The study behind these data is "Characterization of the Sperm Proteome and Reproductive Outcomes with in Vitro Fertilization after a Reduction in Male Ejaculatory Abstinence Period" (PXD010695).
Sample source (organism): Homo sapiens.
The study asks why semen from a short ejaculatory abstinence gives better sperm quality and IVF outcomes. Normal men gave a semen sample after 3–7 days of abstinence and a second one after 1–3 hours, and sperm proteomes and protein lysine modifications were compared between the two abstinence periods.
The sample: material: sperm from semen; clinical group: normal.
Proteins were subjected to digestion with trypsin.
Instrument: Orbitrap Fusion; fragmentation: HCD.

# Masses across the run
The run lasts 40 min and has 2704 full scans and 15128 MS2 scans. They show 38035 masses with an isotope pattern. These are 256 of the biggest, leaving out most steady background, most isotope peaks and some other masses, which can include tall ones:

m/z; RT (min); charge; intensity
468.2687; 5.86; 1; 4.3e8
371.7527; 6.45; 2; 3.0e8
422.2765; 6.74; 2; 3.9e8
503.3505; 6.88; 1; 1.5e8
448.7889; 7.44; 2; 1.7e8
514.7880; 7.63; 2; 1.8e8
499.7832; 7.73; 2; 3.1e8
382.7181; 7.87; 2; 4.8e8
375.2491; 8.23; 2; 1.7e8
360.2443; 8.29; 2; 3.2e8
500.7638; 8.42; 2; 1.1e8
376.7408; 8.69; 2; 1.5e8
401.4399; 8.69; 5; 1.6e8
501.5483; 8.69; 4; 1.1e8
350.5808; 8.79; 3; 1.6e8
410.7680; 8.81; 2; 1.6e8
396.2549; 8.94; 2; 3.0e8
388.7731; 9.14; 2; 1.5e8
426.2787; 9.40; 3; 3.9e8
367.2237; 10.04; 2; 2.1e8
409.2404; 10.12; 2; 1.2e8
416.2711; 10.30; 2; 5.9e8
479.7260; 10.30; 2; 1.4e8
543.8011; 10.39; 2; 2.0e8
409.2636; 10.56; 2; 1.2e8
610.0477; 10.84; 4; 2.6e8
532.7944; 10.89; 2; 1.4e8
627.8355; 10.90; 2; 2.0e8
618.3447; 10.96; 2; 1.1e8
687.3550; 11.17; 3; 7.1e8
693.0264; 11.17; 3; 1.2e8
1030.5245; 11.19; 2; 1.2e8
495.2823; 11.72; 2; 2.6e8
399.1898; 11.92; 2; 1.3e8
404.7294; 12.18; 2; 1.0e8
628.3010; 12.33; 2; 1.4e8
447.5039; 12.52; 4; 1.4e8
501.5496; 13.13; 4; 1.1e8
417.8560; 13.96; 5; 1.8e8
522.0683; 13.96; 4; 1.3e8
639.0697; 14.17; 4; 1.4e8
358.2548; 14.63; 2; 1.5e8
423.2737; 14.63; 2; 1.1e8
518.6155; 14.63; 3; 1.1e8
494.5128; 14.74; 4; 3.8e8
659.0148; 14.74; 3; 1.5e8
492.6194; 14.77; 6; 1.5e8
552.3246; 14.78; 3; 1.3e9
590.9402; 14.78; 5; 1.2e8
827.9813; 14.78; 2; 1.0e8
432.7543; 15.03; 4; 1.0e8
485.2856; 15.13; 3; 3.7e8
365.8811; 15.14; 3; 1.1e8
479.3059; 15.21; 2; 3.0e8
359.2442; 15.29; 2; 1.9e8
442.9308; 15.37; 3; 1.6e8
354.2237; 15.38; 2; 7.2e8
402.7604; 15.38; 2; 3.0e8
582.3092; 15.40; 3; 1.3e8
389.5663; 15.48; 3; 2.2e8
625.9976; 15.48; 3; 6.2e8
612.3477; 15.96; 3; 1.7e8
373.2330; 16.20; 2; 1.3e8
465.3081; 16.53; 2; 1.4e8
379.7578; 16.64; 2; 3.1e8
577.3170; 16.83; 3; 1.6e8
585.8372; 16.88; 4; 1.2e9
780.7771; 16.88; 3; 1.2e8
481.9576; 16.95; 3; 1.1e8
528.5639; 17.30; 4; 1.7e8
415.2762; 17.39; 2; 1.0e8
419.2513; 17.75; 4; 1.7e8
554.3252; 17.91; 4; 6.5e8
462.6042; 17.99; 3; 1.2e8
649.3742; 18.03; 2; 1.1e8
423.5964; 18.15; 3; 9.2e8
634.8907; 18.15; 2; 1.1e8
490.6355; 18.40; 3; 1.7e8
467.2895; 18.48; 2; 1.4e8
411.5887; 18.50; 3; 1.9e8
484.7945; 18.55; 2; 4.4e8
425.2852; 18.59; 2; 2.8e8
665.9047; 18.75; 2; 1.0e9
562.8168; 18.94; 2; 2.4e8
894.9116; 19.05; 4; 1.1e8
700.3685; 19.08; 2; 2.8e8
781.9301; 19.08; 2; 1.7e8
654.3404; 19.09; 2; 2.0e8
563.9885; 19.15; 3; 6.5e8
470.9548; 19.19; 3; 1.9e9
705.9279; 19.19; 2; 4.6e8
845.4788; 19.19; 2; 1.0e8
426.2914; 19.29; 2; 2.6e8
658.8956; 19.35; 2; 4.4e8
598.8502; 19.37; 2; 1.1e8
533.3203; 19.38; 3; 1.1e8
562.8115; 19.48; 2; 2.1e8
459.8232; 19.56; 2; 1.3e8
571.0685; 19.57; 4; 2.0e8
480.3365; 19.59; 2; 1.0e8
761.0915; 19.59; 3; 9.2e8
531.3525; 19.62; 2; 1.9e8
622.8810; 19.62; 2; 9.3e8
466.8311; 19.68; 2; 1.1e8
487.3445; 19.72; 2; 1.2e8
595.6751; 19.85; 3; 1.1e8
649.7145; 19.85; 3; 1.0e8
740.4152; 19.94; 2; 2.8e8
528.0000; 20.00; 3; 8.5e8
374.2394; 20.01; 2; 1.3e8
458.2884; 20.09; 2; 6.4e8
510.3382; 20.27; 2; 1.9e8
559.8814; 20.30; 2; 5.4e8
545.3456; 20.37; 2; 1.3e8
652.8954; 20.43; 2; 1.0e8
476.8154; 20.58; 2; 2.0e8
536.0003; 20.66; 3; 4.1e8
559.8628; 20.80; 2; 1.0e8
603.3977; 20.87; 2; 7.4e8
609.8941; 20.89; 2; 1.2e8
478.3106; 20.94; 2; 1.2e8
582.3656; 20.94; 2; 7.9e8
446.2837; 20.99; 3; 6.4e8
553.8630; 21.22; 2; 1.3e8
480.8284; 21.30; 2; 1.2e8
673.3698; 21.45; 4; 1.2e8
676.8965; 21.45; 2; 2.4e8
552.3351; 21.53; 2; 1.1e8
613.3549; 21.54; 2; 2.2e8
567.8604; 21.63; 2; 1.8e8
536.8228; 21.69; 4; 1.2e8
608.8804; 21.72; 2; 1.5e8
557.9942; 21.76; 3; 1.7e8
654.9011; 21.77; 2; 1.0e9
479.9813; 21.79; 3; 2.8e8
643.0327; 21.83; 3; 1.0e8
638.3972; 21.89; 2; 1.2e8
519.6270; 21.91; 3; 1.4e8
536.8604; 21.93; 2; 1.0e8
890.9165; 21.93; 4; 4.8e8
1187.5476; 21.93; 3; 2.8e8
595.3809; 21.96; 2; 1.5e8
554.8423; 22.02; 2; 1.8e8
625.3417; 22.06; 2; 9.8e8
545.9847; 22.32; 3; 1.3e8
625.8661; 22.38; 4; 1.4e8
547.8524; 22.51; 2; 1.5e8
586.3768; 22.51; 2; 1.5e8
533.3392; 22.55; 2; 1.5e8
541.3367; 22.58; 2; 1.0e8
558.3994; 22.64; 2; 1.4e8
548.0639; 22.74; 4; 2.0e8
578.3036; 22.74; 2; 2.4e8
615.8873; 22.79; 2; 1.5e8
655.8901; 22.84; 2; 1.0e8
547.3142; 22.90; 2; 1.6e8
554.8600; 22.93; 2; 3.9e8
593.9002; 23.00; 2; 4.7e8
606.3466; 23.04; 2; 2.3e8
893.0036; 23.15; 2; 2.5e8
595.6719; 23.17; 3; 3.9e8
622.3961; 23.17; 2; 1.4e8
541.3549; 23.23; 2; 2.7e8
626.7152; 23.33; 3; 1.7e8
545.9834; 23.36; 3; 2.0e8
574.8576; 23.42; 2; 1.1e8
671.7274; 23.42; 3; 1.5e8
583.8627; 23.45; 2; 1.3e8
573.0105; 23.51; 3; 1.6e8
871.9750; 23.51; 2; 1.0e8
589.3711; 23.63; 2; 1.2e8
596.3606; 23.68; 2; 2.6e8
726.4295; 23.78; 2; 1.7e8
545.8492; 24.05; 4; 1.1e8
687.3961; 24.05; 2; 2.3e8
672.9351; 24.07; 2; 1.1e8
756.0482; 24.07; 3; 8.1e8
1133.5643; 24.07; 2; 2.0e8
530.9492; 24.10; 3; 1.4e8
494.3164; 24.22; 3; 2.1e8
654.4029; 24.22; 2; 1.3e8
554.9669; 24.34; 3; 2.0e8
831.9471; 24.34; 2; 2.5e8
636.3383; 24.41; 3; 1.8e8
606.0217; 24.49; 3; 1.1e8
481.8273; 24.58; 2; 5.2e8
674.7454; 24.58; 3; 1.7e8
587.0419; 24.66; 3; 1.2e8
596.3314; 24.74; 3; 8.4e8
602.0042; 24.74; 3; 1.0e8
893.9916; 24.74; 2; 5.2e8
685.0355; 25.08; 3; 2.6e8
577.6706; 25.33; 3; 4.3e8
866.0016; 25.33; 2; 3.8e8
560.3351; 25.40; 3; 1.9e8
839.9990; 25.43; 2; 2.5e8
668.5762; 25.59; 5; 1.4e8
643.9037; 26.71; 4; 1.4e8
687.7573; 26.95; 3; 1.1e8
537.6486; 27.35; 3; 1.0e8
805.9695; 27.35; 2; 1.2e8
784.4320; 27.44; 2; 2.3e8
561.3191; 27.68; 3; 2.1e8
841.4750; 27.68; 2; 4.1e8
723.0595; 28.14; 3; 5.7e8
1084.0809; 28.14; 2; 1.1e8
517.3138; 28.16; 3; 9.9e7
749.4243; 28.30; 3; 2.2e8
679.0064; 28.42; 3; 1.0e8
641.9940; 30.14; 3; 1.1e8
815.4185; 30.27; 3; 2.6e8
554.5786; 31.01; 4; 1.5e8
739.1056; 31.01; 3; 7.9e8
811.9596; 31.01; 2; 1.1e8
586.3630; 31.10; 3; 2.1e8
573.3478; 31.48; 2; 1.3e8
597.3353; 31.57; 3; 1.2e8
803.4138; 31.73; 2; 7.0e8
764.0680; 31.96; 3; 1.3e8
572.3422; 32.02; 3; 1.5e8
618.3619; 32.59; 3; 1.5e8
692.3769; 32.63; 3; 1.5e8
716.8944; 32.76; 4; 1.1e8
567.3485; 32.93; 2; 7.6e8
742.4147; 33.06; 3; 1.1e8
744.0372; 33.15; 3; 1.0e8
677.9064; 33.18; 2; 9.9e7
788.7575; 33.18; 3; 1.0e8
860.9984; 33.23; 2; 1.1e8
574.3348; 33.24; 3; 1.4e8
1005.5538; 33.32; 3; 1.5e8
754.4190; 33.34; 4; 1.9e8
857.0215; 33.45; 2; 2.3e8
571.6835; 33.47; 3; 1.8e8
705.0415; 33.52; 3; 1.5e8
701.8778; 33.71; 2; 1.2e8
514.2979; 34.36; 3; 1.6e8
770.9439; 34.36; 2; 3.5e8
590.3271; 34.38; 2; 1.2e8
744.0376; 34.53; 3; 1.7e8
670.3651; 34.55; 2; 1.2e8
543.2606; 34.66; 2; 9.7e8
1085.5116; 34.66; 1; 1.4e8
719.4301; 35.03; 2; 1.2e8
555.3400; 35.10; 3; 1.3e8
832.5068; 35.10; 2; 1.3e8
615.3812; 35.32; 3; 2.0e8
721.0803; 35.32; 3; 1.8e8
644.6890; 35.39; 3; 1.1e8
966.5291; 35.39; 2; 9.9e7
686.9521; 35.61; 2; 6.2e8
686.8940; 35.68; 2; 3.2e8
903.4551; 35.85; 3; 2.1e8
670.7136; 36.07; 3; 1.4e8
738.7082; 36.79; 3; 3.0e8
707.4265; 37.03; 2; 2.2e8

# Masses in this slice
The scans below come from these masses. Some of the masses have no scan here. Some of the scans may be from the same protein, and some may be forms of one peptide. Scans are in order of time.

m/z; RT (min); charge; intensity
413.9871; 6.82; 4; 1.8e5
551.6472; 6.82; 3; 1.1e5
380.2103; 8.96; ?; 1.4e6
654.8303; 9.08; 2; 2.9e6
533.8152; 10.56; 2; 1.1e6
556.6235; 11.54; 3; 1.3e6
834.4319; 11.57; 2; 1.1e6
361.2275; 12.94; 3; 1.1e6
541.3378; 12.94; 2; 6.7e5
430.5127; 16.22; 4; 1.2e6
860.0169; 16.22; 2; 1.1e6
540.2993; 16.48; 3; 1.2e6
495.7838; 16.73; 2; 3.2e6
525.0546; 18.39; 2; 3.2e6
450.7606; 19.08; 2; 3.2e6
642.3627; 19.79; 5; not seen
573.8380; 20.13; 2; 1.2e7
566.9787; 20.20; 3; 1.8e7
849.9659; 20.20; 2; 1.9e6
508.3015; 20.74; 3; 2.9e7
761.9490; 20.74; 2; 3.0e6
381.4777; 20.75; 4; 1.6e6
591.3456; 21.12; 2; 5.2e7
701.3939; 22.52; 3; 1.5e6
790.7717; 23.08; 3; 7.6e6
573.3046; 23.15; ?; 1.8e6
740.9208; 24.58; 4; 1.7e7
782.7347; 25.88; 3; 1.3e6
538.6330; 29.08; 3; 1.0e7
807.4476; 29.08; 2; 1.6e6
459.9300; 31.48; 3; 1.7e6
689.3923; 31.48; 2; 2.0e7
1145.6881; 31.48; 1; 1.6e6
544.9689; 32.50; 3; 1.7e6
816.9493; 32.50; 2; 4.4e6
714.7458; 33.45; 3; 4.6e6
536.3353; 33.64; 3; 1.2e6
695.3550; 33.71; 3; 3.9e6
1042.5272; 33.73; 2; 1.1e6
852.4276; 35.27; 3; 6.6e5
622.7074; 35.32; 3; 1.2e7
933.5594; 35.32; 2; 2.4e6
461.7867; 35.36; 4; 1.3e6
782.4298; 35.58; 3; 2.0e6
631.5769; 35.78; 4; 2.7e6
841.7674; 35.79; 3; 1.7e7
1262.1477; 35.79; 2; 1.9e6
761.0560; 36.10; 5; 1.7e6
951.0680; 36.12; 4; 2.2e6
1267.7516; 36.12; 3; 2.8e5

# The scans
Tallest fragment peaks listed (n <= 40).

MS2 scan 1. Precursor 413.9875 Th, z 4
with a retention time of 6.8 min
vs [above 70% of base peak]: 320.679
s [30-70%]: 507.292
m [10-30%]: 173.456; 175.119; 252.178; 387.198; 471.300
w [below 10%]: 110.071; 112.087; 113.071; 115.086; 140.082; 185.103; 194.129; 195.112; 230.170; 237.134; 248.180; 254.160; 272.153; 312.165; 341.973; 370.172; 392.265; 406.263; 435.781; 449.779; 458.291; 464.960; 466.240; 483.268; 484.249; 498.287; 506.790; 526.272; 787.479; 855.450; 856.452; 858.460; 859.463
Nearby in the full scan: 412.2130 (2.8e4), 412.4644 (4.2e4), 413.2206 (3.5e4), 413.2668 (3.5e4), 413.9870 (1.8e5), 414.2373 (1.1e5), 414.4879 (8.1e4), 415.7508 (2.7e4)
Interpreted peaks:
y1	175.119
y3	387.198
y4++	272.153
y5++	320.679
b3++	406.263
b4++	449.779
b5++	507.292
y3-NH3	370.172
y4-NH3	526.272
y5-NH3++	312.165
b5-H2O++	498.287
int PR	254.160
int DPRP	466.240
imm(H)	110.071
imm(R-NH3)	112.087
cleaved tag	230.170
Peptide candidates:
1. [+229.1629]-K[+229.1629]SHSDPRPDR	0.99

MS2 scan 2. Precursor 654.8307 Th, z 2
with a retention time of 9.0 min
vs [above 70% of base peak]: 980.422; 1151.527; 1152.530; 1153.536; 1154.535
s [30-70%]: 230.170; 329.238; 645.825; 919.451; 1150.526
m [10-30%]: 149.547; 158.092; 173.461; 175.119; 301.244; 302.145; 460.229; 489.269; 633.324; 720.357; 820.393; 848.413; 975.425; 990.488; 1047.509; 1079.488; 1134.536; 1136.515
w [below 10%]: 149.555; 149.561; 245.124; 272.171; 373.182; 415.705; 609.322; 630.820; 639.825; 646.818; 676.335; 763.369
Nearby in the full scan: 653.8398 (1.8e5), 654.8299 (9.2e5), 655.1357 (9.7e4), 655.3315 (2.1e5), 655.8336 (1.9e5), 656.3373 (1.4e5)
Interpreted peaks:
y1	175.119
y7	676.335
y8	763.369
y9	820.393
y10	980.422
b1	329.238
b2	489.269
b4	633.324
b5	720.357
b6	848.413
b7	919.451
b8	990.488
b9	1047.509
b10	1134.536
y1-NH3	158.092
y2-NH3	245.124
y3-NH3	302.145
y4-NH3	373.182
a1	301.244
precursor-H2O++	645.825
cleaved tag	230.170
Peptide candidates:
1. [+229.1629]-VC[+57.0215]GSSQAAGSR	0.99

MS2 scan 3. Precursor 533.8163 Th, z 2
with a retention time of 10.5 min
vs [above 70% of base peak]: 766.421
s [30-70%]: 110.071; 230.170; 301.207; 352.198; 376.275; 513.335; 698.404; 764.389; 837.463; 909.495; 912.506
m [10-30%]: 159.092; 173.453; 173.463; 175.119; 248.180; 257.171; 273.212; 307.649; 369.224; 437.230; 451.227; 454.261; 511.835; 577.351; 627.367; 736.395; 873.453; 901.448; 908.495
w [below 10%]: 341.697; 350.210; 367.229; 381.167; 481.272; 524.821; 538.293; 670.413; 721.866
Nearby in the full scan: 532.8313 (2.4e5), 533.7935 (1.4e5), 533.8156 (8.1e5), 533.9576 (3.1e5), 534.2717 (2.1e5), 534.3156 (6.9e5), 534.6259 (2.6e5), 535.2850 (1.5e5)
Interpreted peaks:
y1	175.119
y3	369.224
y8	766.421
b1	301.207
b5	627.367
b6	698.404
y3-NH3	352.198
a1	273.212
a6	670.413
cleaved tag	230.170
Peptide candidates:
1. [+229.1629]-APAASAPPR	0.98

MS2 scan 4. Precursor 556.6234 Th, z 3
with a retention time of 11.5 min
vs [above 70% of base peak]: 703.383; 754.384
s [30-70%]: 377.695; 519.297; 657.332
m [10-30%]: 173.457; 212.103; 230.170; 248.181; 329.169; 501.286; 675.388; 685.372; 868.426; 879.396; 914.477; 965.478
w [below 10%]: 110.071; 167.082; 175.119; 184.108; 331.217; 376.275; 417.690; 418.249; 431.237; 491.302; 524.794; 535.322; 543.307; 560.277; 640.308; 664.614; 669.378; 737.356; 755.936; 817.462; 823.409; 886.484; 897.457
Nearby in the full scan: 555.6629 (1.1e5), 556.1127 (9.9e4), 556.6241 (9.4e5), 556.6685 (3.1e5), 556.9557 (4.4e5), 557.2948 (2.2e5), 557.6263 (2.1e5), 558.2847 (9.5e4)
Interpreted peaks:
y1	175.119
y3	431.237
y4	560.277
y5	657.332
y5++	329.169
y6	754.384
y6++	377.695
y7	868.426
y8	965.478
b1	331.217
b2	418.249
b3	519.297
b5	703.383
b7	914.477
y5-NH3	640.308
y6-NH3	737.356
b3-H2O	501.286
b5-H2O	685.372
b7-NH3	897.457
a3	491.302
a5	675.388
a7	886.484
int PN-CO	184.108
int PN	212.103
cleaved tag	230.170
Peptide candidates:
1. [+229.1629]-TSTPSPNPPEQQR	0.99

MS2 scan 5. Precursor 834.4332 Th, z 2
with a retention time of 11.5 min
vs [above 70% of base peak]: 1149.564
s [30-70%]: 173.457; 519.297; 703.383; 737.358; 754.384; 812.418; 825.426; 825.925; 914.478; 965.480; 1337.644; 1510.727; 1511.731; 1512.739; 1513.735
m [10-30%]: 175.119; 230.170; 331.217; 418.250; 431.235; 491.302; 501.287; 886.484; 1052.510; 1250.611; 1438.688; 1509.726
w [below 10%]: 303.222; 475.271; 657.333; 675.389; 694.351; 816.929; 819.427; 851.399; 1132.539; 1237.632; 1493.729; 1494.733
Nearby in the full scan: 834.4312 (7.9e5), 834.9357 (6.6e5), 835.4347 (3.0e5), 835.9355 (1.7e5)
Same neutral mass as scan 4, at another charge and at about the same time. The peaks in common include that scan's b3, b5, b7, y1, y3, y5, y6 and y8.
Interpreted peaks:
y1	175.119
y3	431.235
y5	657.333
y6	754.384
y8	965.480
y9	1052.510
y10	1149.564
y11	1250.611
y12	1337.644
b1	331.217
b2	418.250
b3	519.297
b5	703.383
b7	914.478
b10	1237.632
y6-NH3	737.358
y7-NH3	851.399
y10-NH3	1132.539
b3-H2O	501.287
a1	303.222
a3	491.302
a5	675.389
a7	886.484
precursor-H2O++	825.426
precursor-NH3++	825.925
cleaved tag	230.170
Peptide candidates:
1. [+229.1629]-TSTPSPNPPEQQR	0.99

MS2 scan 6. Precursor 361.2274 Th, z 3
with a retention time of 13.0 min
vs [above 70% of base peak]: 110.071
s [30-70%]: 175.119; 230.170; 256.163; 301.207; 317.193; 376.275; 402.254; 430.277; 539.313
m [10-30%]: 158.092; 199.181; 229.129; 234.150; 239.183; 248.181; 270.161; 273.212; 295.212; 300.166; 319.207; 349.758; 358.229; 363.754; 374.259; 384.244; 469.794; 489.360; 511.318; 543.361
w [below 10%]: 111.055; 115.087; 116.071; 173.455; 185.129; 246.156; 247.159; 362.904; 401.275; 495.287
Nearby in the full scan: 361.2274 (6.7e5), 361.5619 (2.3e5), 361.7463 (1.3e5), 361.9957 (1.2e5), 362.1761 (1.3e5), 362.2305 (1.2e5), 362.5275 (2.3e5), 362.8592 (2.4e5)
Interpreted peaks:
y1	175.119
y2	246.156
y3	317.193
y4	430.277
y5	543.361
b1	301.207
b2	402.254
b3	539.313
b3++	270.161
y1-NH3	158.092
y2-NH3	229.129
y3-NH3	300.166
b2-H2O	384.244
a1	273.212
a2	374.259
a3	511.318
int IA	185.129
int IAA	256.163
imm(H)	110.071
cleaved tag	230.170
Peptide candidates:
1. [+229.1629]-ATHLIAAR	0.99

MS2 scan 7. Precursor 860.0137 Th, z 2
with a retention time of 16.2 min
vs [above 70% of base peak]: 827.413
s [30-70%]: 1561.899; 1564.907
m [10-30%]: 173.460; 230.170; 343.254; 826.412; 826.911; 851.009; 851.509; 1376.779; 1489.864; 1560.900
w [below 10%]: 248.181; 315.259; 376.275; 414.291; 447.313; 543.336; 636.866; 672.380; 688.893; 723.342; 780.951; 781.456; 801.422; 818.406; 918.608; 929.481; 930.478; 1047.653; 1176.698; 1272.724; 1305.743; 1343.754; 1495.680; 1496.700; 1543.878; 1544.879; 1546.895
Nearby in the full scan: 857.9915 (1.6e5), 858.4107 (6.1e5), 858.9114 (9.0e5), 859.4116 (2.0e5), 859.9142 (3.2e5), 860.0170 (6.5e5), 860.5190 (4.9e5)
Interpreted peaks:
y1	376.275
y2	447.313
y4	918.608
y5	1047.653
y6	1176.698
y7	1305.743
y8	1376.779
y8++	688.893
b1	343.254
b2	414.291
b3	543.336
b4	672.380
b5	801.422
b7	1272.724
b7++	636.866
b8	1343.754
a1	315.259
precursor-H2O++	851.009
precursor-NH3++	851.509
cleaved tag	230.170
Peptide candidates:
1. [+229.1629]-LAEEENK[+229.1629]AK[+229.1629]	0.99

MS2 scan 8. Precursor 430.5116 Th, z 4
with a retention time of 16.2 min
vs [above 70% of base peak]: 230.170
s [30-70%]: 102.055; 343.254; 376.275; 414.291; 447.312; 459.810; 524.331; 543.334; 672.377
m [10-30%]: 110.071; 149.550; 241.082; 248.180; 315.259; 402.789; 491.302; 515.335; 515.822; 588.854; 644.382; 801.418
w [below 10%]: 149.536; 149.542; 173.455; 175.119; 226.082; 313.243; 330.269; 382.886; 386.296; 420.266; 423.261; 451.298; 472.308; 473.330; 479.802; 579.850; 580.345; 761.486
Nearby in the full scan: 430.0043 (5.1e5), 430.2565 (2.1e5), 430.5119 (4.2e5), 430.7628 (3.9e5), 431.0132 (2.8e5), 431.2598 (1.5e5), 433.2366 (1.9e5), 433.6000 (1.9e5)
Same neutral mass as scan 7, at another charge and at about the same time. The peaks in common include scan 7's b1, b2, b3, b4, b5, y1 and y2.
Interpreted peaks:
y1	376.275
y2	447.312
y3++	402.789
y4++	459.810
y5++	524.331
y6++	588.854
b1	343.254
b2	414.291
b3	543.334
b4	672.377
b5	801.418
y4-NH3++	451.298
y5-NH3++	515.822
y6-H2O++	579.850
y6-NH3++	580.345
a1	315.259
a2	386.296
a3	515.335
a4	644.382
int NK[+229.1629]	472.308
imm(E)	102.055
cleaved tag	230.170
Peptide candidates:
1. [+229.1629]-LAEEENK[+229.1629]AK[+229.1629]	0.99

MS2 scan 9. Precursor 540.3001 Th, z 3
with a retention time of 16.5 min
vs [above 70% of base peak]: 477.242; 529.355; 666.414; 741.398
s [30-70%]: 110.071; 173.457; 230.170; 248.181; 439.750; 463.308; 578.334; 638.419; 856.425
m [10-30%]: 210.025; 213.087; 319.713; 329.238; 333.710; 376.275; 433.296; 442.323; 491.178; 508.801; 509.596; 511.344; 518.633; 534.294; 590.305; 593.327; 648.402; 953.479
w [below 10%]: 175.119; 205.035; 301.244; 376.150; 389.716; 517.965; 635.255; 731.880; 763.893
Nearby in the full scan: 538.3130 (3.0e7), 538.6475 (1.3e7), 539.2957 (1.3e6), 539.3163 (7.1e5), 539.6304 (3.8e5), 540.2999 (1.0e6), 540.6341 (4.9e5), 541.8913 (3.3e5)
Interpreted peaks:
y1	376.275
y2	463.308
y3	578.334
y4	741.398
y5	856.425
y6	953.479
y6++	477.242
b1	329.238
b2	442.323
b3	529.355
b4	666.414
b4++	333.710
b6++	439.750
b3-H2O	511.344
b4-H2O	648.402
a1	301.244
a4	638.419
precursor-H2O+++	534.294
int PN[+0.9840]	213.087
int PN[+0.9840]Y	376.150
int PN[+0.9840]YD	491.178
imm(H)	110.071
cleaved tag	230.170
Peptide candidates:
1. [+229.1629]-VISHPN[+0.9840]YDSK[+229.1629]	0.99

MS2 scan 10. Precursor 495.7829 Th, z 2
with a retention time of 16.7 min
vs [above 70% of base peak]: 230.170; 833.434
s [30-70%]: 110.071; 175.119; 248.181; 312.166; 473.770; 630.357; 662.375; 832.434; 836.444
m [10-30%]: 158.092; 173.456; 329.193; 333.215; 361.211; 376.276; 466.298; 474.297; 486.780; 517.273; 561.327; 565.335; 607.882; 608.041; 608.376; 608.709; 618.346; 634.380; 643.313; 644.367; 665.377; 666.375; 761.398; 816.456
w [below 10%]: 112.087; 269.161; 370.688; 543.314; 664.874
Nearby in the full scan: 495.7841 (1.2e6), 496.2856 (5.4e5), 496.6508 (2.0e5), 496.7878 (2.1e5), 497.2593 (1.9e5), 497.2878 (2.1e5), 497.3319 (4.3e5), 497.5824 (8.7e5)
Interpreted peaks:
y1	175.119
y3	329.193
y5	517.273
y6	630.357
b1	361.211
b2	474.297
b3	561.327
b4	662.375
b6	816.456
y1-NH3	158.092
y3-NH3	312.166
b3-H2O	543.314
b4-H2O	644.367
a1	333.215
a4	634.380
precursor-H2O++	486.780
imm(R-NH3)	112.087
cleaved tag	230.170
Peptide candidates:
1. [+229.1629]-MLSTPGR	0.98

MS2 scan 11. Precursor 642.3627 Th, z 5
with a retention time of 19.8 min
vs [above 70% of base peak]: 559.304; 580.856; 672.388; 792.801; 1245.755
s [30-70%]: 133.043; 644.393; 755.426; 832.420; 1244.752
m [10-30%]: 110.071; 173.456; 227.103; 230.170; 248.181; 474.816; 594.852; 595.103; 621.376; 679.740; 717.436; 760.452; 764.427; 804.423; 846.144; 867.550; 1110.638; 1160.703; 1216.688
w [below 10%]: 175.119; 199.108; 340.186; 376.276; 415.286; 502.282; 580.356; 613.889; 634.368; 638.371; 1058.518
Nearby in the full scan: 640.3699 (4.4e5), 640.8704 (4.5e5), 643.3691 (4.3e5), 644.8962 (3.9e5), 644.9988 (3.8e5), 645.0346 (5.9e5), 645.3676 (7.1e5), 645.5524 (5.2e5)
Interpreted peaks:
y1	376.276
y4++	474.816
y6	1160.703
y6++	580.856
y7++	638.371
y9++	755.426
y12+++	679.740
y13+++	717.436
y14+++	760.452
y15+++	792.801
y16+++	846.144
b3	502.282
b4	559.304
b5	672.388
b6	832.420
b8	1058.518
a5	644.393
a6	804.423
int PE-CO	199.108
int PE	227.103
int PEI	340.186
int GK[+229.1629]	415.286
int PEILGK[+229.1629]	867.550
imm(H)	110.071
imm(C(cam))	133.043
cleaved tag	230.170
Peptide candidates:
1. [+229.1629]-ASNGLC[+57.0215]PEILGK[+229.1629]PHDPDSQK[+229.1629]K[+229.1629]	0.99

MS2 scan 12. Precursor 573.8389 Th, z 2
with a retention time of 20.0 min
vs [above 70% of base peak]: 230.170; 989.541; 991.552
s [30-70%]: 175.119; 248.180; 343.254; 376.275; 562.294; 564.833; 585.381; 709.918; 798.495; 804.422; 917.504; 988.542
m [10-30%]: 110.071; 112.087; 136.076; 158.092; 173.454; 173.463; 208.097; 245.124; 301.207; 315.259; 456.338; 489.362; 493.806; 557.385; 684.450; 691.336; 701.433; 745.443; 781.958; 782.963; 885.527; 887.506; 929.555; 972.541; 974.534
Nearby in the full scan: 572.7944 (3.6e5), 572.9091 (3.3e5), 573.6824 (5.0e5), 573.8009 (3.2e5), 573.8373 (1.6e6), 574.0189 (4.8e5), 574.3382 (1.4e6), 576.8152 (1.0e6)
Interpreted peaks:
y1	175.119
y5	562.294
y6	691.336
y7	804.422
b1	343.254
b2	456.338
b3	585.381
b4	684.450
b5	798.495
b6	885.527
y1-NH3	158.092
y2-NH3	245.124
a1	315.259
a3	557.385
precursor-H2O++	564.833
imm(R-NH3)	112.087
cleaved tag	230.170
Peptide candidates:
1. [+229.1629]-LLEVNSSR	0.99

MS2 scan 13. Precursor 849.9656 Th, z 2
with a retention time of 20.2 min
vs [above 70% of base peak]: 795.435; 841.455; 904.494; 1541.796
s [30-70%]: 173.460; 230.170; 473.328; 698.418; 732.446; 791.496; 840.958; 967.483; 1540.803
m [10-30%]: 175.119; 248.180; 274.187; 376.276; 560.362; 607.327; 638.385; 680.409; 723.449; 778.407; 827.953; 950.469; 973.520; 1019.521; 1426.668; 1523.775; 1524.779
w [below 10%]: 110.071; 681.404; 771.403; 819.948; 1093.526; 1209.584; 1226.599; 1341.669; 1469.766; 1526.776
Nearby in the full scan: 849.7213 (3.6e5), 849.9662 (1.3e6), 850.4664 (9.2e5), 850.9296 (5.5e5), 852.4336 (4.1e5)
Interpreted peaks:
y1	376.276
y2	473.328
y3	560.362
y5	732.446
y7	904.494
y8	1019.521
b3	680.409
b4	795.435
b6	967.483
b9	1226.599
b4-NH3	778.407
b9-NH3	1209.584
precursor-H2O++	840.958
precursor-NH3++	841.455
cleaved tag	230.170
Peptide candidates:
1. [+229.1629]-FFRN[+0.9840]GDTASPK[+229.1629]	0.99

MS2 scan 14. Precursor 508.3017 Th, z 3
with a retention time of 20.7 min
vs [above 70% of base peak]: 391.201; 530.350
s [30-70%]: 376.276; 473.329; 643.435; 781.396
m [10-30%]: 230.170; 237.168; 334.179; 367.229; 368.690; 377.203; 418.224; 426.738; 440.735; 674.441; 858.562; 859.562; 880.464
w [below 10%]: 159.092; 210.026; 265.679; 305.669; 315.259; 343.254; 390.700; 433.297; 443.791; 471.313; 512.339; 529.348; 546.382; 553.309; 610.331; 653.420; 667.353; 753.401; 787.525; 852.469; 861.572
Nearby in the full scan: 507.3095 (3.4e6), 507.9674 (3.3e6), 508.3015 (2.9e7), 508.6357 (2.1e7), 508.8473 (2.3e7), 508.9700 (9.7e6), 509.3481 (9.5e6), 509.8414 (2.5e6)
Interpreted peaks:
y1	376.276
y2	473.329
y2++	237.168
y3	530.350
y3++	265.679
y4	643.435
b1	367.229
b2	553.309
b3	610.331
b3++	305.669
b4	667.353
b4++	334.179
b5	781.396
b5++	391.201
b6	880.464
b6++	440.735
y3-H2O	512.339
a5	753.401
a6	852.469
imm(W)	159.092
cleaved tag	230.170
Peptide candidates:
1. [+229.1629]-HWGGNVLGPK[+229.1629]	0.99

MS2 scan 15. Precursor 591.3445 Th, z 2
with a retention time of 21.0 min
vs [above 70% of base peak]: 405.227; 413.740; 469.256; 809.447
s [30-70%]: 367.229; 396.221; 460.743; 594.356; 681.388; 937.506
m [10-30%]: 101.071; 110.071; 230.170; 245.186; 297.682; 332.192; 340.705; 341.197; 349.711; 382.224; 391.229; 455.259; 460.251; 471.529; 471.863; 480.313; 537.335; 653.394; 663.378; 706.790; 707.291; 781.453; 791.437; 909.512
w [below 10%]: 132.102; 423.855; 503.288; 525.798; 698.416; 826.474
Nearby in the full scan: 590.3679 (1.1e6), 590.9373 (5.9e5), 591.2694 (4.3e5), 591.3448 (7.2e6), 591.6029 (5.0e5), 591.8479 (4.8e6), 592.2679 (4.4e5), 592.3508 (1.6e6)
Interpreted peaks: no assignments
Peptide candidates: no peptide assigned

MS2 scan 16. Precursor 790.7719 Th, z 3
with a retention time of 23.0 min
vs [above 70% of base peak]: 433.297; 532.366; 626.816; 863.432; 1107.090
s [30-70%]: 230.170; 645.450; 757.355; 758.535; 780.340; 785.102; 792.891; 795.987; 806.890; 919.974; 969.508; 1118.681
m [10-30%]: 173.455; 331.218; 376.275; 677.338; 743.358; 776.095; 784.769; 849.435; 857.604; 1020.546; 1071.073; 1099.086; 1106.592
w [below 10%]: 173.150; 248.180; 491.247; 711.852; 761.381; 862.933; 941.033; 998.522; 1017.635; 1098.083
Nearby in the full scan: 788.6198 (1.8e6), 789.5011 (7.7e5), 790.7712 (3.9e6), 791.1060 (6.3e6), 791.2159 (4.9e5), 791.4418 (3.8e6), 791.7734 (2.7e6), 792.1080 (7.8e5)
Interpreted peaks:
y1	376.275
y2	433.297
y3	532.366
y4	645.450
y5	758.535
y6	857.604
y7	1017.635
y8	1118.681
y10++	795.987
y14++	1020.546
b1	331.218
b2	491.247
b5	780.340
b7++	626.816
b8++	677.338
b9++	757.355
b10++	806.890
b11++	863.432
b12++	919.974
b13++	969.508
precursor-H2O+++	784.769
precursor-NH3+++	785.102
cleaved tag	230.170
Peptide candidates:
1. [+229.1629]-TC[+57.0215]SSDK[+229.1629]DTC[+57.0215]VLLVGK[+229.1629]	0.99

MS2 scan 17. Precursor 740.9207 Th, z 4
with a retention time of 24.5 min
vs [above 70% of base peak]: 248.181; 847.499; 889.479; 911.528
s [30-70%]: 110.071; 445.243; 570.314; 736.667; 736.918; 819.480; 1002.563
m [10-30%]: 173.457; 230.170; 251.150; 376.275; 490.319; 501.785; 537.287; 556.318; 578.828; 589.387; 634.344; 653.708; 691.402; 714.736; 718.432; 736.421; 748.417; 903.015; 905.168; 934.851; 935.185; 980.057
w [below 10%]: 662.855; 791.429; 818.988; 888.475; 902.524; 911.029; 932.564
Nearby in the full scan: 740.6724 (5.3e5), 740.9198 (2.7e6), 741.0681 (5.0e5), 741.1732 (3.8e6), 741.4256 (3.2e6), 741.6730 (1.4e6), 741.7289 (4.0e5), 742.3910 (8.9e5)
Interpreted peaks: no assignments
Peptide candidates: unassigned

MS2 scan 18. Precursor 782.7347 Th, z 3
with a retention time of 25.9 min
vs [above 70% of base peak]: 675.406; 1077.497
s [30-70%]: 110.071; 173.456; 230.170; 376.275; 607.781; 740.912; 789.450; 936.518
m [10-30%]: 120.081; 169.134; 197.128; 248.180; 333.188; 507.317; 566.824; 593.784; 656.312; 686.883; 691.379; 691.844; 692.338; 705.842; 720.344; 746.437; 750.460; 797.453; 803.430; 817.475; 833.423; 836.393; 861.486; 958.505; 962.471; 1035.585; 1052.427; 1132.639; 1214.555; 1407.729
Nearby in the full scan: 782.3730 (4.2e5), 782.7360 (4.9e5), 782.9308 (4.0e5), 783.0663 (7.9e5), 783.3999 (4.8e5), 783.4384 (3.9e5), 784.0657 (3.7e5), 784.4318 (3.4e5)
Interpreted peaks:
y1	376.275
y2	507.317
y4	675.406
y5	789.450
y6	936.518
y7	1035.585
y8	1132.639
y8++	566.824
b4	720.344
b5	833.423
b6	962.471
b7	1077.497
b8	1214.555
b8++	607.781
b9++	656.312
b10++	705.842
b12++	836.393
int PV-CO	169.134
int PV	197.128
imm(H)	110.071
imm(F)	120.081
cleaved tag	230.170
Peptide candidates:
1. [+229.1629]-EMETLEDHPVFNPAMK[+229.1629]	0.99

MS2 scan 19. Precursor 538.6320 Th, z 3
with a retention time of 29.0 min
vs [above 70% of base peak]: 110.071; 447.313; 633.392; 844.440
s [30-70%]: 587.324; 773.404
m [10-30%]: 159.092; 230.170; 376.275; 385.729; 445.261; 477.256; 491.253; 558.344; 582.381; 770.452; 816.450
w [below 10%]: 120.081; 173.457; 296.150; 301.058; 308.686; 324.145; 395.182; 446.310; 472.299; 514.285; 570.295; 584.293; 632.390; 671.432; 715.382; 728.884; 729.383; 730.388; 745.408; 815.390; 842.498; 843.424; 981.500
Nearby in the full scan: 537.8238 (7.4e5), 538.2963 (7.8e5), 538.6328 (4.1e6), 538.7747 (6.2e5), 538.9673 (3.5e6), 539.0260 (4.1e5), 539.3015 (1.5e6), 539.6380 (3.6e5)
Interpreted peaks:
y1	376.275
y2	447.313
y3	633.392
y4	770.452
y4++	385.729
y6++	514.285
b2	472.299
b3	587.324
b4	773.404
b5	844.440
b6	981.500
b6++	491.253
b7++	584.293
y3-NH3++	308.686
a4	745.408
a5	816.450
int HW-CO	296.150
int HW	324.145
int WAH	395.182
imm(H)	110.071
imm(W)	159.092
cleaved tag	230.170
Peptide candidates:
1. [+229.1629]-LEDWAHWAK[+229.1629]	0.99

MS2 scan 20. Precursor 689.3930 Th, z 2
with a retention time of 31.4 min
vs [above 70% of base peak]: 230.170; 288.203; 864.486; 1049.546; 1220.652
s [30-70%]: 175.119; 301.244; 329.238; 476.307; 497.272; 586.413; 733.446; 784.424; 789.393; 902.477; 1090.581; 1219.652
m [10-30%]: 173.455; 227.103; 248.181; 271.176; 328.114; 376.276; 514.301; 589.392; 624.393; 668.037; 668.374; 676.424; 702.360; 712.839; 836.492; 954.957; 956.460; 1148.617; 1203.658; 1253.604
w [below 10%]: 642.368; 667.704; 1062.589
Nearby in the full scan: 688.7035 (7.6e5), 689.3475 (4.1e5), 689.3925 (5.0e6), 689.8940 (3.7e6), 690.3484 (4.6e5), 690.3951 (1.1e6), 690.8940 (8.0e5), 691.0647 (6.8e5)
Interpreted peaks:
y1	175.119
y2	288.203
y4	514.301
y6	702.360
y7	789.393
y8	902.477
y9	1049.546
b1	329.238
b2	476.307
b3	589.392
b4	676.424
b5	733.446
b6	864.486
b8	1090.581
b9	1203.658
y2-NH3	271.176
y4-NH3	497.272
a1	301.244
a6	836.492
a8	1062.589
int PE	227.103
cleaved tag	230.170
Peptide candidates:
1. [+229.1629]-VFLSGMPELR	0.99

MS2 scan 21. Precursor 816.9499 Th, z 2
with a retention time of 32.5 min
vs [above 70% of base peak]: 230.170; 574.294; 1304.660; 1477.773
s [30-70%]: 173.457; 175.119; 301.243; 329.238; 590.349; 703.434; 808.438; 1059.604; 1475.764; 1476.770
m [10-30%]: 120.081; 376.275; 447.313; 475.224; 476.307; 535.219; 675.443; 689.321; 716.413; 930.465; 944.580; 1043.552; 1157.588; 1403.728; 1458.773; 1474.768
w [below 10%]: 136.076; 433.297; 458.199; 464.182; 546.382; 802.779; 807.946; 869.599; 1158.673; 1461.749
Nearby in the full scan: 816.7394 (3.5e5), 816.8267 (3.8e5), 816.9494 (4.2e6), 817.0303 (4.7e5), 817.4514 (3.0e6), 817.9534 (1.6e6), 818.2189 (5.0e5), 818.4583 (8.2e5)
Interpreted peaks:
y1	175.119
y4	475.224
y5	574.294
y6	689.321
y8	930.465
y9	1043.552
y10	1157.588
y11	1304.660
b1	329.238
b2	476.307
b3	590.349
b4	703.434
b6	944.580
b7	1059.604
b8	1158.673
b11	1458.773
y4-NH3	458.199
a1	301.243
a4	675.443
precursor-H2O++	807.946
precursor-NH3++	808.438
imm(F)	120.081
cleaved tag	230.170
Peptide candidates:
1. [+229.1629]-VFNLIQDVQGDR	0.99

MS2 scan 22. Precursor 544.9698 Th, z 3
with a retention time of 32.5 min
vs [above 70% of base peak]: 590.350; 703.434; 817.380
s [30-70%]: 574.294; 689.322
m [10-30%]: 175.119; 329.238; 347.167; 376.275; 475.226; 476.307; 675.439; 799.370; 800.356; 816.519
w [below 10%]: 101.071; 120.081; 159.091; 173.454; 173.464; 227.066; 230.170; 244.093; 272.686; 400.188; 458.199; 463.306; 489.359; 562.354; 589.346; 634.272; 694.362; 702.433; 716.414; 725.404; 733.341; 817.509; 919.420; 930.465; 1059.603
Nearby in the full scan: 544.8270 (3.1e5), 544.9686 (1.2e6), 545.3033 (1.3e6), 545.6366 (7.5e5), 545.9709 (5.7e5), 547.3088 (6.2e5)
The same neutral mass as scan 21, in a different charge state and at about the same time. Shared peaks include scan 21's b3, b4, b7, y1, y4, y5, y6 and y8.
Interpreted peaks:
y1	175.119
y3	347.167
y4	475.226
y5	574.294
y6	689.322
y7	817.380
y8	930.465
b1	329.238
b2	476.307
b3	590.350
b4	703.434
b5	816.519
b7	1059.603
y4-NH3	458.199
y7-H2O	799.370
y7-NH3	800.356
y7-H2O++	400.188
a3	562.354
a4	675.439
int QD	244.093
imm(Q)	101.071
imm(F)	120.081
cleaved tag	230.170
Peptide candidates:
1. [+229.1629]-VFNLIQDVQGDR	0.99

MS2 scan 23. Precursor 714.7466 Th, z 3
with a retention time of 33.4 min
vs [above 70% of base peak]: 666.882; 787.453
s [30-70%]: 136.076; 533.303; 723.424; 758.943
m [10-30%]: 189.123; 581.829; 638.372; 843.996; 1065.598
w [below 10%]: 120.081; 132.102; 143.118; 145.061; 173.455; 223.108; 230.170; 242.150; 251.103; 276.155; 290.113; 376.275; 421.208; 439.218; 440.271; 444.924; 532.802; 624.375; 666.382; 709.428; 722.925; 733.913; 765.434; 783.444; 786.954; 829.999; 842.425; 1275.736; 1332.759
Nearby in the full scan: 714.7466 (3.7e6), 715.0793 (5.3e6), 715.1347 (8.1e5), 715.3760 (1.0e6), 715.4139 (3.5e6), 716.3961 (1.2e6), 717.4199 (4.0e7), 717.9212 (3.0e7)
Interpreted peaks: no assignments
Peptide candidates: none found

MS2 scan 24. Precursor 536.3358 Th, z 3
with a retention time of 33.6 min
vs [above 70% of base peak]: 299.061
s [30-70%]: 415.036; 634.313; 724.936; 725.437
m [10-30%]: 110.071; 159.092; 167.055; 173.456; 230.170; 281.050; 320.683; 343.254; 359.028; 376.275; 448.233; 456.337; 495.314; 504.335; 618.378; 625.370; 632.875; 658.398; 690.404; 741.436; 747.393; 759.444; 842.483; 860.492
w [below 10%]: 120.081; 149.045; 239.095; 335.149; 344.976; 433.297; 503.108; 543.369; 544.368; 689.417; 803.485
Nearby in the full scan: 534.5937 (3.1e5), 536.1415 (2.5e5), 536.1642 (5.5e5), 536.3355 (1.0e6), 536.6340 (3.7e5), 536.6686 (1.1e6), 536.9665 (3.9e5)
Interpreted peaks:
y1	376.275
y2	433.297
y3	504.335
y4	618.378
y10++	632.875
b1	343.254
b2	456.337
cleaved tag	230.170
Peptide candidates:
1. [+229.1629]-ILLLGLDNAGK[+229.1629] with a sodium ion in place of a proton (+21.982 Da); the site is not settled	0.20
2. [+229.1629]-ILILGLDNAGK[+229.1629] and a sodium ion in place of a proton (+21.982 Da), position not fixed by the fragments	0.20
3. anything else	0.60
Mass alone cannot separate the I and L versions.

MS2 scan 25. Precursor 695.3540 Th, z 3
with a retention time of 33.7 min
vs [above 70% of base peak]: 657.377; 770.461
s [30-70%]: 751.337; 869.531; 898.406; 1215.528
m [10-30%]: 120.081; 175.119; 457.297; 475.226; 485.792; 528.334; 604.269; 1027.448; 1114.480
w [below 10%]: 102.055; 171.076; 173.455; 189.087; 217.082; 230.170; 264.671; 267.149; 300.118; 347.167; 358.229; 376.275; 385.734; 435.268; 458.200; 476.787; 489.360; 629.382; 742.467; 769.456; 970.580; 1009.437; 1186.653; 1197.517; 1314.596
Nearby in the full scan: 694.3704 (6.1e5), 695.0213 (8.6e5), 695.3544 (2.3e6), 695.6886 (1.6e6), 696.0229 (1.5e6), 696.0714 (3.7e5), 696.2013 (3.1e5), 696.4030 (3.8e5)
Interpreted peaks:
y1	175.119
y3	347.167
y4	475.226
y5	604.269
y6	751.337
y7	898.406
y8	1027.448
y9	1114.480
y10	1215.528
y11	1314.596
b1	358.229
b2	457.297
b3	528.334
b4	657.377
b5	770.461
b6	869.531
b7	970.580
b9	1186.653
y4-NH3	458.200
y8-H2O	1009.437
y10-H2O	1197.517
a4	629.382
a5	742.467
int TS-H2O	171.076
int TS	189.087
int SE	217.082
imm(E)	102.055
imm(F)	120.081
cleaved tag	230.170
Peptide candidates:
1. [+229.1629]-QVAELVTSEFFEQGDR	0.99

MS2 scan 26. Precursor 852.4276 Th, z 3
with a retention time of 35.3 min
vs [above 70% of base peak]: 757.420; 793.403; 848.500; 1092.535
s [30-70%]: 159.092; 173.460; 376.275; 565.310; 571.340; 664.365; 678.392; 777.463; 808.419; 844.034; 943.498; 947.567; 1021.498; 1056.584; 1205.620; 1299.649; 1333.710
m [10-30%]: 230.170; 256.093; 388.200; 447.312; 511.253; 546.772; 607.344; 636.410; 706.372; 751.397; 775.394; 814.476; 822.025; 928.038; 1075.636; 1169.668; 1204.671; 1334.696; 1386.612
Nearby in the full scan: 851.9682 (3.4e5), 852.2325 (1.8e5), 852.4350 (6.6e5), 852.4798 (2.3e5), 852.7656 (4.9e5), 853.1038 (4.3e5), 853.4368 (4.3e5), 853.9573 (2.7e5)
Interpreted peaks:
y1	376.275
y2	447.312
y3	607.344
y4	664.365
y5	751.397
y6	808.419
y11	1386.612
b3	571.340
b4	757.420
b5	943.498
b6	1056.584
b7	1169.668
imm(W)	159.092
cleaved tag	230.170
Peptide candidates:
1. [+229.1629]-NNIWWLIGDTSW[+31.9898]GSGC[+57.0215]AK[+229.1629]	0.80
2. anything else	0.20

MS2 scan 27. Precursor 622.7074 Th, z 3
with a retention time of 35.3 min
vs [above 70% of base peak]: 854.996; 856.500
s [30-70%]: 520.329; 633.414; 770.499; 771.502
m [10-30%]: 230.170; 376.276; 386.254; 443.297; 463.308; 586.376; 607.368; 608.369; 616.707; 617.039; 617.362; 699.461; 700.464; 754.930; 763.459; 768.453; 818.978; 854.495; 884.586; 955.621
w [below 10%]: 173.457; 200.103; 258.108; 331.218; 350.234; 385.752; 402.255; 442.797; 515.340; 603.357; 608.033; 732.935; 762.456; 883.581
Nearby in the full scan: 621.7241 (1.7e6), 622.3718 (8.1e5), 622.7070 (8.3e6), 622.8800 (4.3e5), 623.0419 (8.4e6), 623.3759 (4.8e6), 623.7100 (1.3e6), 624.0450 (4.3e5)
Interpreted peaks:
y1	376.276
y2	463.308
y3	520.329
y4	633.414
y12++	732.935
y13++	768.453
b1	331.218
b2	402.255
b3	515.340
b4	586.376
b5	699.461
b6	770.499
b7	883.581
precursor-H2O+++	616.707
cleaved tag	230.170
precursor-H2O+++ 13C	617.039
Peptide candidates:
1. [+229.1629]-TALALAIAQELGSK[+229.1629], carrying a sodium ion in place of a proton (+21.982 Da) at an undetermined site	0.90

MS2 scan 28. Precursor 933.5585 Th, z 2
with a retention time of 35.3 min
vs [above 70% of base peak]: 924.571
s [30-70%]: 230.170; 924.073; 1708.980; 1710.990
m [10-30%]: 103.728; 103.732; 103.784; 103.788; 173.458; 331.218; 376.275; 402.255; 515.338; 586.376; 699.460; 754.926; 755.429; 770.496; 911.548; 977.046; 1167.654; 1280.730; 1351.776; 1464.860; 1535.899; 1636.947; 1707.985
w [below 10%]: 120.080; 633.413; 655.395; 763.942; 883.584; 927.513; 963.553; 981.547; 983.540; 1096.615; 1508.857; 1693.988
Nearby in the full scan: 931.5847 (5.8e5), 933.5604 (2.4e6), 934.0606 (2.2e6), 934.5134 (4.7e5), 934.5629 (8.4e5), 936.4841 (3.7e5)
Same neutral mass as scan 27, at another charge and at about the same time. Recurring here: that scan's b2, b3, b4, b5, b6, b7, y1 and y4.
Interpreted peaks:
y1	376.275
y4	633.413
y7	983.540
y8	1096.615
y9	1167.654
y10	1280.730
y11	1351.776
y12	1464.860
y13	1535.899
b1	331.218
b2	402.255
b3	515.338
b4	586.376
b5	699.460
b6	770.496
b7	883.584
cleaved tag	230.170
Peptide candidates:
1. [+229.1629]-TALALAIAQELGSK[+229.1629], carrying a sodium ion in place of a proton (+21.982 Da) at an undetermined site	0.90

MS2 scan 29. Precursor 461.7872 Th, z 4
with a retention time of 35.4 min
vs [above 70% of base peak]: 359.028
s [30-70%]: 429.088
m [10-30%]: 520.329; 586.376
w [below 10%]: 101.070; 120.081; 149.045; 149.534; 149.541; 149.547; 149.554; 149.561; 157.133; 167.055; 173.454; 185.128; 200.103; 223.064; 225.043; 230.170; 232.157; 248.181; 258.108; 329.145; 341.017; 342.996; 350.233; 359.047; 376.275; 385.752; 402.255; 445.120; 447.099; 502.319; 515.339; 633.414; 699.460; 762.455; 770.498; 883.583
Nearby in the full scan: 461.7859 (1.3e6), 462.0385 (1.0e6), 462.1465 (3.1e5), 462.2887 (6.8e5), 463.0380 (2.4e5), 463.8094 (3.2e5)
Relative to scan 27, this peptide measures about 21.98 Da lighter. The peaks in common include that scan's b3, b4, b5, b6, b7, y1, y3 and y4.
Interpreted peaks:
y1	376.275
y2++	232.157
y3	520.329
y4	633.414
y5	762.455
b2	402.255
b3	515.339
b4	586.376
b5	699.460
b6	770.498
b7	883.583
y3-H2O	502.319
int AQE	329.145
imm(Q)	101.070
cleaved tag	230.170
Peptide candidates:
1. [+229.1629]-TALALAIAQELGSK[+229.1629]	0.99

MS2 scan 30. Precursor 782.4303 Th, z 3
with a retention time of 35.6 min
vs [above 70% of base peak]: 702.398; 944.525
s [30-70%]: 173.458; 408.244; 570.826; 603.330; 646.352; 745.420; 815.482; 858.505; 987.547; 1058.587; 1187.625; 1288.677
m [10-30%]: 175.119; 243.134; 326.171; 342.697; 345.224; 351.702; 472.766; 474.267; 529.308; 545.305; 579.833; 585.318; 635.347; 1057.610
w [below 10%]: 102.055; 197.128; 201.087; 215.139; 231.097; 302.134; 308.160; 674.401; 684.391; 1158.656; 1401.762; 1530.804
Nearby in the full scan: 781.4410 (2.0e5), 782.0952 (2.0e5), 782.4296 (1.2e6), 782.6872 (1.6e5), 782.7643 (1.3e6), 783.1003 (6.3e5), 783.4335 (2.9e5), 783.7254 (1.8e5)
Interpreted peaks:
y1	175.119
y3	345.224
y4	474.267
y5	545.305
y6	646.352
y7	745.420
y8	858.505
y9	987.547
y10	1058.587
y11	1187.625
y12	1288.677
y13	1401.762
y14	1530.804
b5	603.330
b6	702.398
b7	815.482
b8	944.525
b9	1057.610
b10	1158.656
b5-H2O	585.318
b6-H2O	684.391
a6	674.401
int LT-H2O	197.128
int EA	201.087
int LT	215.139
int TE	231.097
int LE	243.134
int TEA	302.134
imm(E)	102.055
Peptide candidates:
1. [+229.1629]-GAASSVLELTEAELVTAEAVR	0.99

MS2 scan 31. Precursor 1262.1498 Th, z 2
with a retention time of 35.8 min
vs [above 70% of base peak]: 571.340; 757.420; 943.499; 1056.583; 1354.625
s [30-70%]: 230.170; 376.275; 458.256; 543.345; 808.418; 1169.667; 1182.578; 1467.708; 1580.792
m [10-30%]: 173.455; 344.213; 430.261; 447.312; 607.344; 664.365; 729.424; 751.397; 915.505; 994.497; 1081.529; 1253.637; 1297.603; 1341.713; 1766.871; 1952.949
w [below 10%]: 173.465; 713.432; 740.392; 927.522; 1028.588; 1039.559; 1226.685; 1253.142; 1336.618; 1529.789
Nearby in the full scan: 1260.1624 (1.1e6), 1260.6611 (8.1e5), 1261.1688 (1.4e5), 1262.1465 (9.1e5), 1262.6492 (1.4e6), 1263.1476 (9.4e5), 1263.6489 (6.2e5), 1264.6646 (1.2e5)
Interpreted peaks:
y1	376.275
y2	447.312
y3	607.344
y4	664.365
y5	751.397
y6	808.418
y7	994.497
y8	1081.529
y9	1182.578
y10	1297.603
y11	1354.625
y12	1467.708
y13	1580.792
y14	1766.871
y15	1952.949
b1	344.213
b2	458.256
b3	571.340
b4	757.420
b5	943.499
b6	1056.583
b7	1169.667
b8	1226.685
b9	1341.713
b11	1529.789
y11-H2O	1336.618
b4-NH3	740.392
b6-NH3	1039.559
a2	430.261
a3	543.345
a4	729.424
a5	915.505
a6	1028.588
precursor-H2O++	1253.142
precursor-NH3++	1253.637
cleaved tag	230.170
Peptide candidates:
1. [+229.1629]-NNIWWLIGDTSWGSGC[+57.0215]AK[+229.1629]	0.99

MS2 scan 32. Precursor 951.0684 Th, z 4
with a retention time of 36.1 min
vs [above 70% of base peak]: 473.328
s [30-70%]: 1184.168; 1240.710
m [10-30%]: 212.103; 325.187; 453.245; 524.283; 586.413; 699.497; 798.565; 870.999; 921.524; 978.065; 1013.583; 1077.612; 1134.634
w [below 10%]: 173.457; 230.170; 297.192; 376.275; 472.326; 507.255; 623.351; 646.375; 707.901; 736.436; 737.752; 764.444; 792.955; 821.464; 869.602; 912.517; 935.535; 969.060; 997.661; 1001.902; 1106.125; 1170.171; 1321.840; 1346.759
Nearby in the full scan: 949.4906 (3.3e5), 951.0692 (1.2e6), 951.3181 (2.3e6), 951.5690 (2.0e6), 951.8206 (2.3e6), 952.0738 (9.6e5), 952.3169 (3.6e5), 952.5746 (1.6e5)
Interpreted peaks:
y1	376.275
y2	473.328
y3	586.413
y4	699.497
y5	798.565
y6	869.602
y7	997.661
y10	1321.840
b8++	707.901
b9++	764.444
b10++	792.955
b11++	821.464
b12++	870.999
b13++	921.524
b14++	978.065
b15++	1013.583
b16++	1077.612
b17++	1106.125
b18++	1134.634
b19++	1184.168
b20++	1240.710
b13-H2O++	912.517
b14-H2O++	969.060
int PN	212.103
int LPN	325.187
int PNIQ	453.245
int PNIQA	524.283
int PNIQAV	623.351
cleaved tag	230.170
Peptide candidates:
1. [+229.1629]-NDEELNK[+229.1629]LLGGVTIAQGGVLPNIQAVLLPK[+229.1629]	0.99

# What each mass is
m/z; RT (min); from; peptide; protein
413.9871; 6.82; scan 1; [+229.1629]-K[+229.1629]SHSDPRPDR; GARIN5B
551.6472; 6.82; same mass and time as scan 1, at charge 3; [+229.1629]-K[+229.1629]SHSDPRPDR; GARIN5B
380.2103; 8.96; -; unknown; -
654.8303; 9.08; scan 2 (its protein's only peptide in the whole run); [+229.1629]-VC[+57.0215]GSSQAAGSR; EFHB (rests on one peptide)
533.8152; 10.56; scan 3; [+229.1629]-APAASAPPR; GARIN5B
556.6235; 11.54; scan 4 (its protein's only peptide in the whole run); [+229.1629]-TSTPSPNPPEQQR; EFCAB5 (rests on one peptide)
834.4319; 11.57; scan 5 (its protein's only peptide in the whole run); [+229.1629]-TSTPSPNPPEQQR; EFCAB5 (rests on one peptide)
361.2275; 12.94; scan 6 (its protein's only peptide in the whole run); [+229.1629]-ATHLIAAR; CTDP1 (rests on one peptide)
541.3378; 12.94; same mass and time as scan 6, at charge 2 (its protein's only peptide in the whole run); [+229.1629]-ATHLIAAR; CTDP1 (rests on one peptide)
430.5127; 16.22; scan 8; [+229.1629]-LAEEENK[+229.1629]AK[+229.1629]; FKBP4
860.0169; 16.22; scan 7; [+229.1629]-LAEEENK[+229.1629]AK[+229.1629]; FKBP4
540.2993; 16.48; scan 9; [+229.1629]-VISHPN[+0.9840]YDSK[+229.1629]; TMPRSS2
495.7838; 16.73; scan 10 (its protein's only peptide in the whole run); [+229.1629]-MLSTPGR; TBC1D1 (rests on one peptide)
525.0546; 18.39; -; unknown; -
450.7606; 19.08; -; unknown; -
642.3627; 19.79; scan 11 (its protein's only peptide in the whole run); [+229.1629]-ASNGLC[+57.0215]PEILGK[+229.1629]PHDPDSQK[+229.1629]K[+229.1629]; CFAP126 (rests on one peptide)
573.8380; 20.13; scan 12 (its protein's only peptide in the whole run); [+229.1629]-LLEVNSSR; THTPA (rests on one peptide)
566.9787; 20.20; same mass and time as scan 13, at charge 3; [+229.1629]-FFRN[+0.9840]GDTASPK[+229.1629]; P4HB
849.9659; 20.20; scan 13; [+229.1629]-FFRN[+0.9840]GDTASPK[+229.1629]; P4HB
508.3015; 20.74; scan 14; [+229.1629]-HWGGNVLGPK[+229.1629]; RPL7A
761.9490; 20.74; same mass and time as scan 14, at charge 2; [+229.1629]-HWGGNVLGPK[+229.1629]; RPL7A
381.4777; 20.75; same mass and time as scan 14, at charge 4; [+229.1629]-HWGGNVLGPK[+229.1629]; RPL7A
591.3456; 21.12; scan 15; unknown; -
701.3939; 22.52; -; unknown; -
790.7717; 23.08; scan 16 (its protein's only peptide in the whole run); [+229.1629]-TC[+57.0215]SSDK[+229.1629]DTC[+57.0215]VLLVGK[+229.1629]; PINLYP (rests on one peptide)
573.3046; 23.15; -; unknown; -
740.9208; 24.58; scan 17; unknown; -
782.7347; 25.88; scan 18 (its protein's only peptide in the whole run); [+229.1629]-EMETLEDHPVFNPAMK[+229.1629]; DHX29 (rests on one peptide)
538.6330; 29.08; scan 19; [+229.1629]-LEDWAHWAK[+229.1629]; GARIN5B
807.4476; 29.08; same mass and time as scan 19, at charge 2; [+229.1629]-LEDWAHWAK[+229.1629]; GARIN5B
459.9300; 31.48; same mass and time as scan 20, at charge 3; [+229.1629]-VFLSGMPELR; AP1M1 (or a close relative)
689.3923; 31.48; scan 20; [+229.1629]-VFLSGMPELR; AP1M1 (or a close relative)
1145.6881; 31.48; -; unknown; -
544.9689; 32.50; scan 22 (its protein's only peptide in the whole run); [+229.1629]-VFNLIQDVQGDR; CATSPERD (rests on one peptide)
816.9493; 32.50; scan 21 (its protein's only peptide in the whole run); [+229.1629]-VFNLIQDVQGDR; CATSPERD (rests on one peptide)
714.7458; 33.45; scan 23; unknown; -
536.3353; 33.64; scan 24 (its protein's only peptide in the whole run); [+229.1629]-ILLLGLDNAGK[+229.1629] with a sodium ion in place of a proton (+21.982 Da) (unlocalised) (only a guess); ARFRP1 (or a close relative), if the peptide is right (rests on one peptide)
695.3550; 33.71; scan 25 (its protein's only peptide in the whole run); [+229.1629]-QVAELVTSEFFEQGDR; PDE11A (rests on one peptide)
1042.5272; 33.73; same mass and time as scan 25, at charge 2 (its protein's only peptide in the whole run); [+229.1629]-QVAELVTSEFFEQGDR; PDE11A (rests on one peptide)
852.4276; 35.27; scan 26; [+229.1629]-NNIWWLIGDTSW[+31.9898]GSGC[+57.0215]AK[+229.1629] (uncertain); TMPRSS2, if the peptide is right
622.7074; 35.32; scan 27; [+229.1629]-TALALAIAQELGSK[+229.1629] plus a sodium ion in place of a proton (+21.982 Da), site not determined; RUVBL1
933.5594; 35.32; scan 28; [+229.1629]-TALALAIAQELGSK[+229.1629], carrying a sodium ion in place of a proton (+21.982 Da) at an undetermined site; RUVBL1
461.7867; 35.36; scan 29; [+229.1629]-TALALAIAQELGSK[+229.1629]; RUVBL1
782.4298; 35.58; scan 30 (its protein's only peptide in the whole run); [+229.1629]-GAASSVLELTEAELVTAEAVR; ALDH1L1 (rests on one peptide)
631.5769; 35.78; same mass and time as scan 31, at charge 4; [+229.1629]-NNIWWLIGDTSWGSGC[+57.0215]AK[+229.1629]; TMPRSS2
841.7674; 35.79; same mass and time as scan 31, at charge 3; [+229.1629]-NNIWWLIGDTSWGSGC[+57.0215]AK[+229.1629]; TMPRSS2
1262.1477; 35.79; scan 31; [+229.1629]-NNIWWLIGDTSWGSGC[+57.0215]AK[+229.1629]; TMPRSS2
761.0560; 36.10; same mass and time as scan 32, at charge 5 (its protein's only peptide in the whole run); [+229.1629]-NDEELNK[+229.1629]LLGGVTIAQGGVLPNIQAVLLPK[+229.1629]; H2AX (or a close relative) (rests on one peptide)
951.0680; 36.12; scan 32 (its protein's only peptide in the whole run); [+229.1629]-NDEELNK[+229.1629]LLGGVTIAQGGVLPNIQAVLLPK[+229.1629]; H2AX (or a close relative) (rests on one peptide)
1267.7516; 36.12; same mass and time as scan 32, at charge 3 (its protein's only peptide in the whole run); [+229.1629]-NDEELNK[+229.1629]LLGGVTIAQGGVLPNIQAVLLPK[+229.1629]; H2AX (or a close relative) (rests on one peptide)

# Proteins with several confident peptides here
- Scans 1, 3 and 19: 3 peptides of Golgi-associated RAB2 interactor protein 5B (GARIN5B, Q8N5Q1). These scans cover residues 253-262, 442-450 and 642-650 of its 922 residues.
- Scans 9 and 31: 2 peptides of Transmembrane protease serine 2 (TMPRSS2, O15393). These scans cover residues 331-340 and 450-467 of its 492 residues. Scan 26 may belong here too.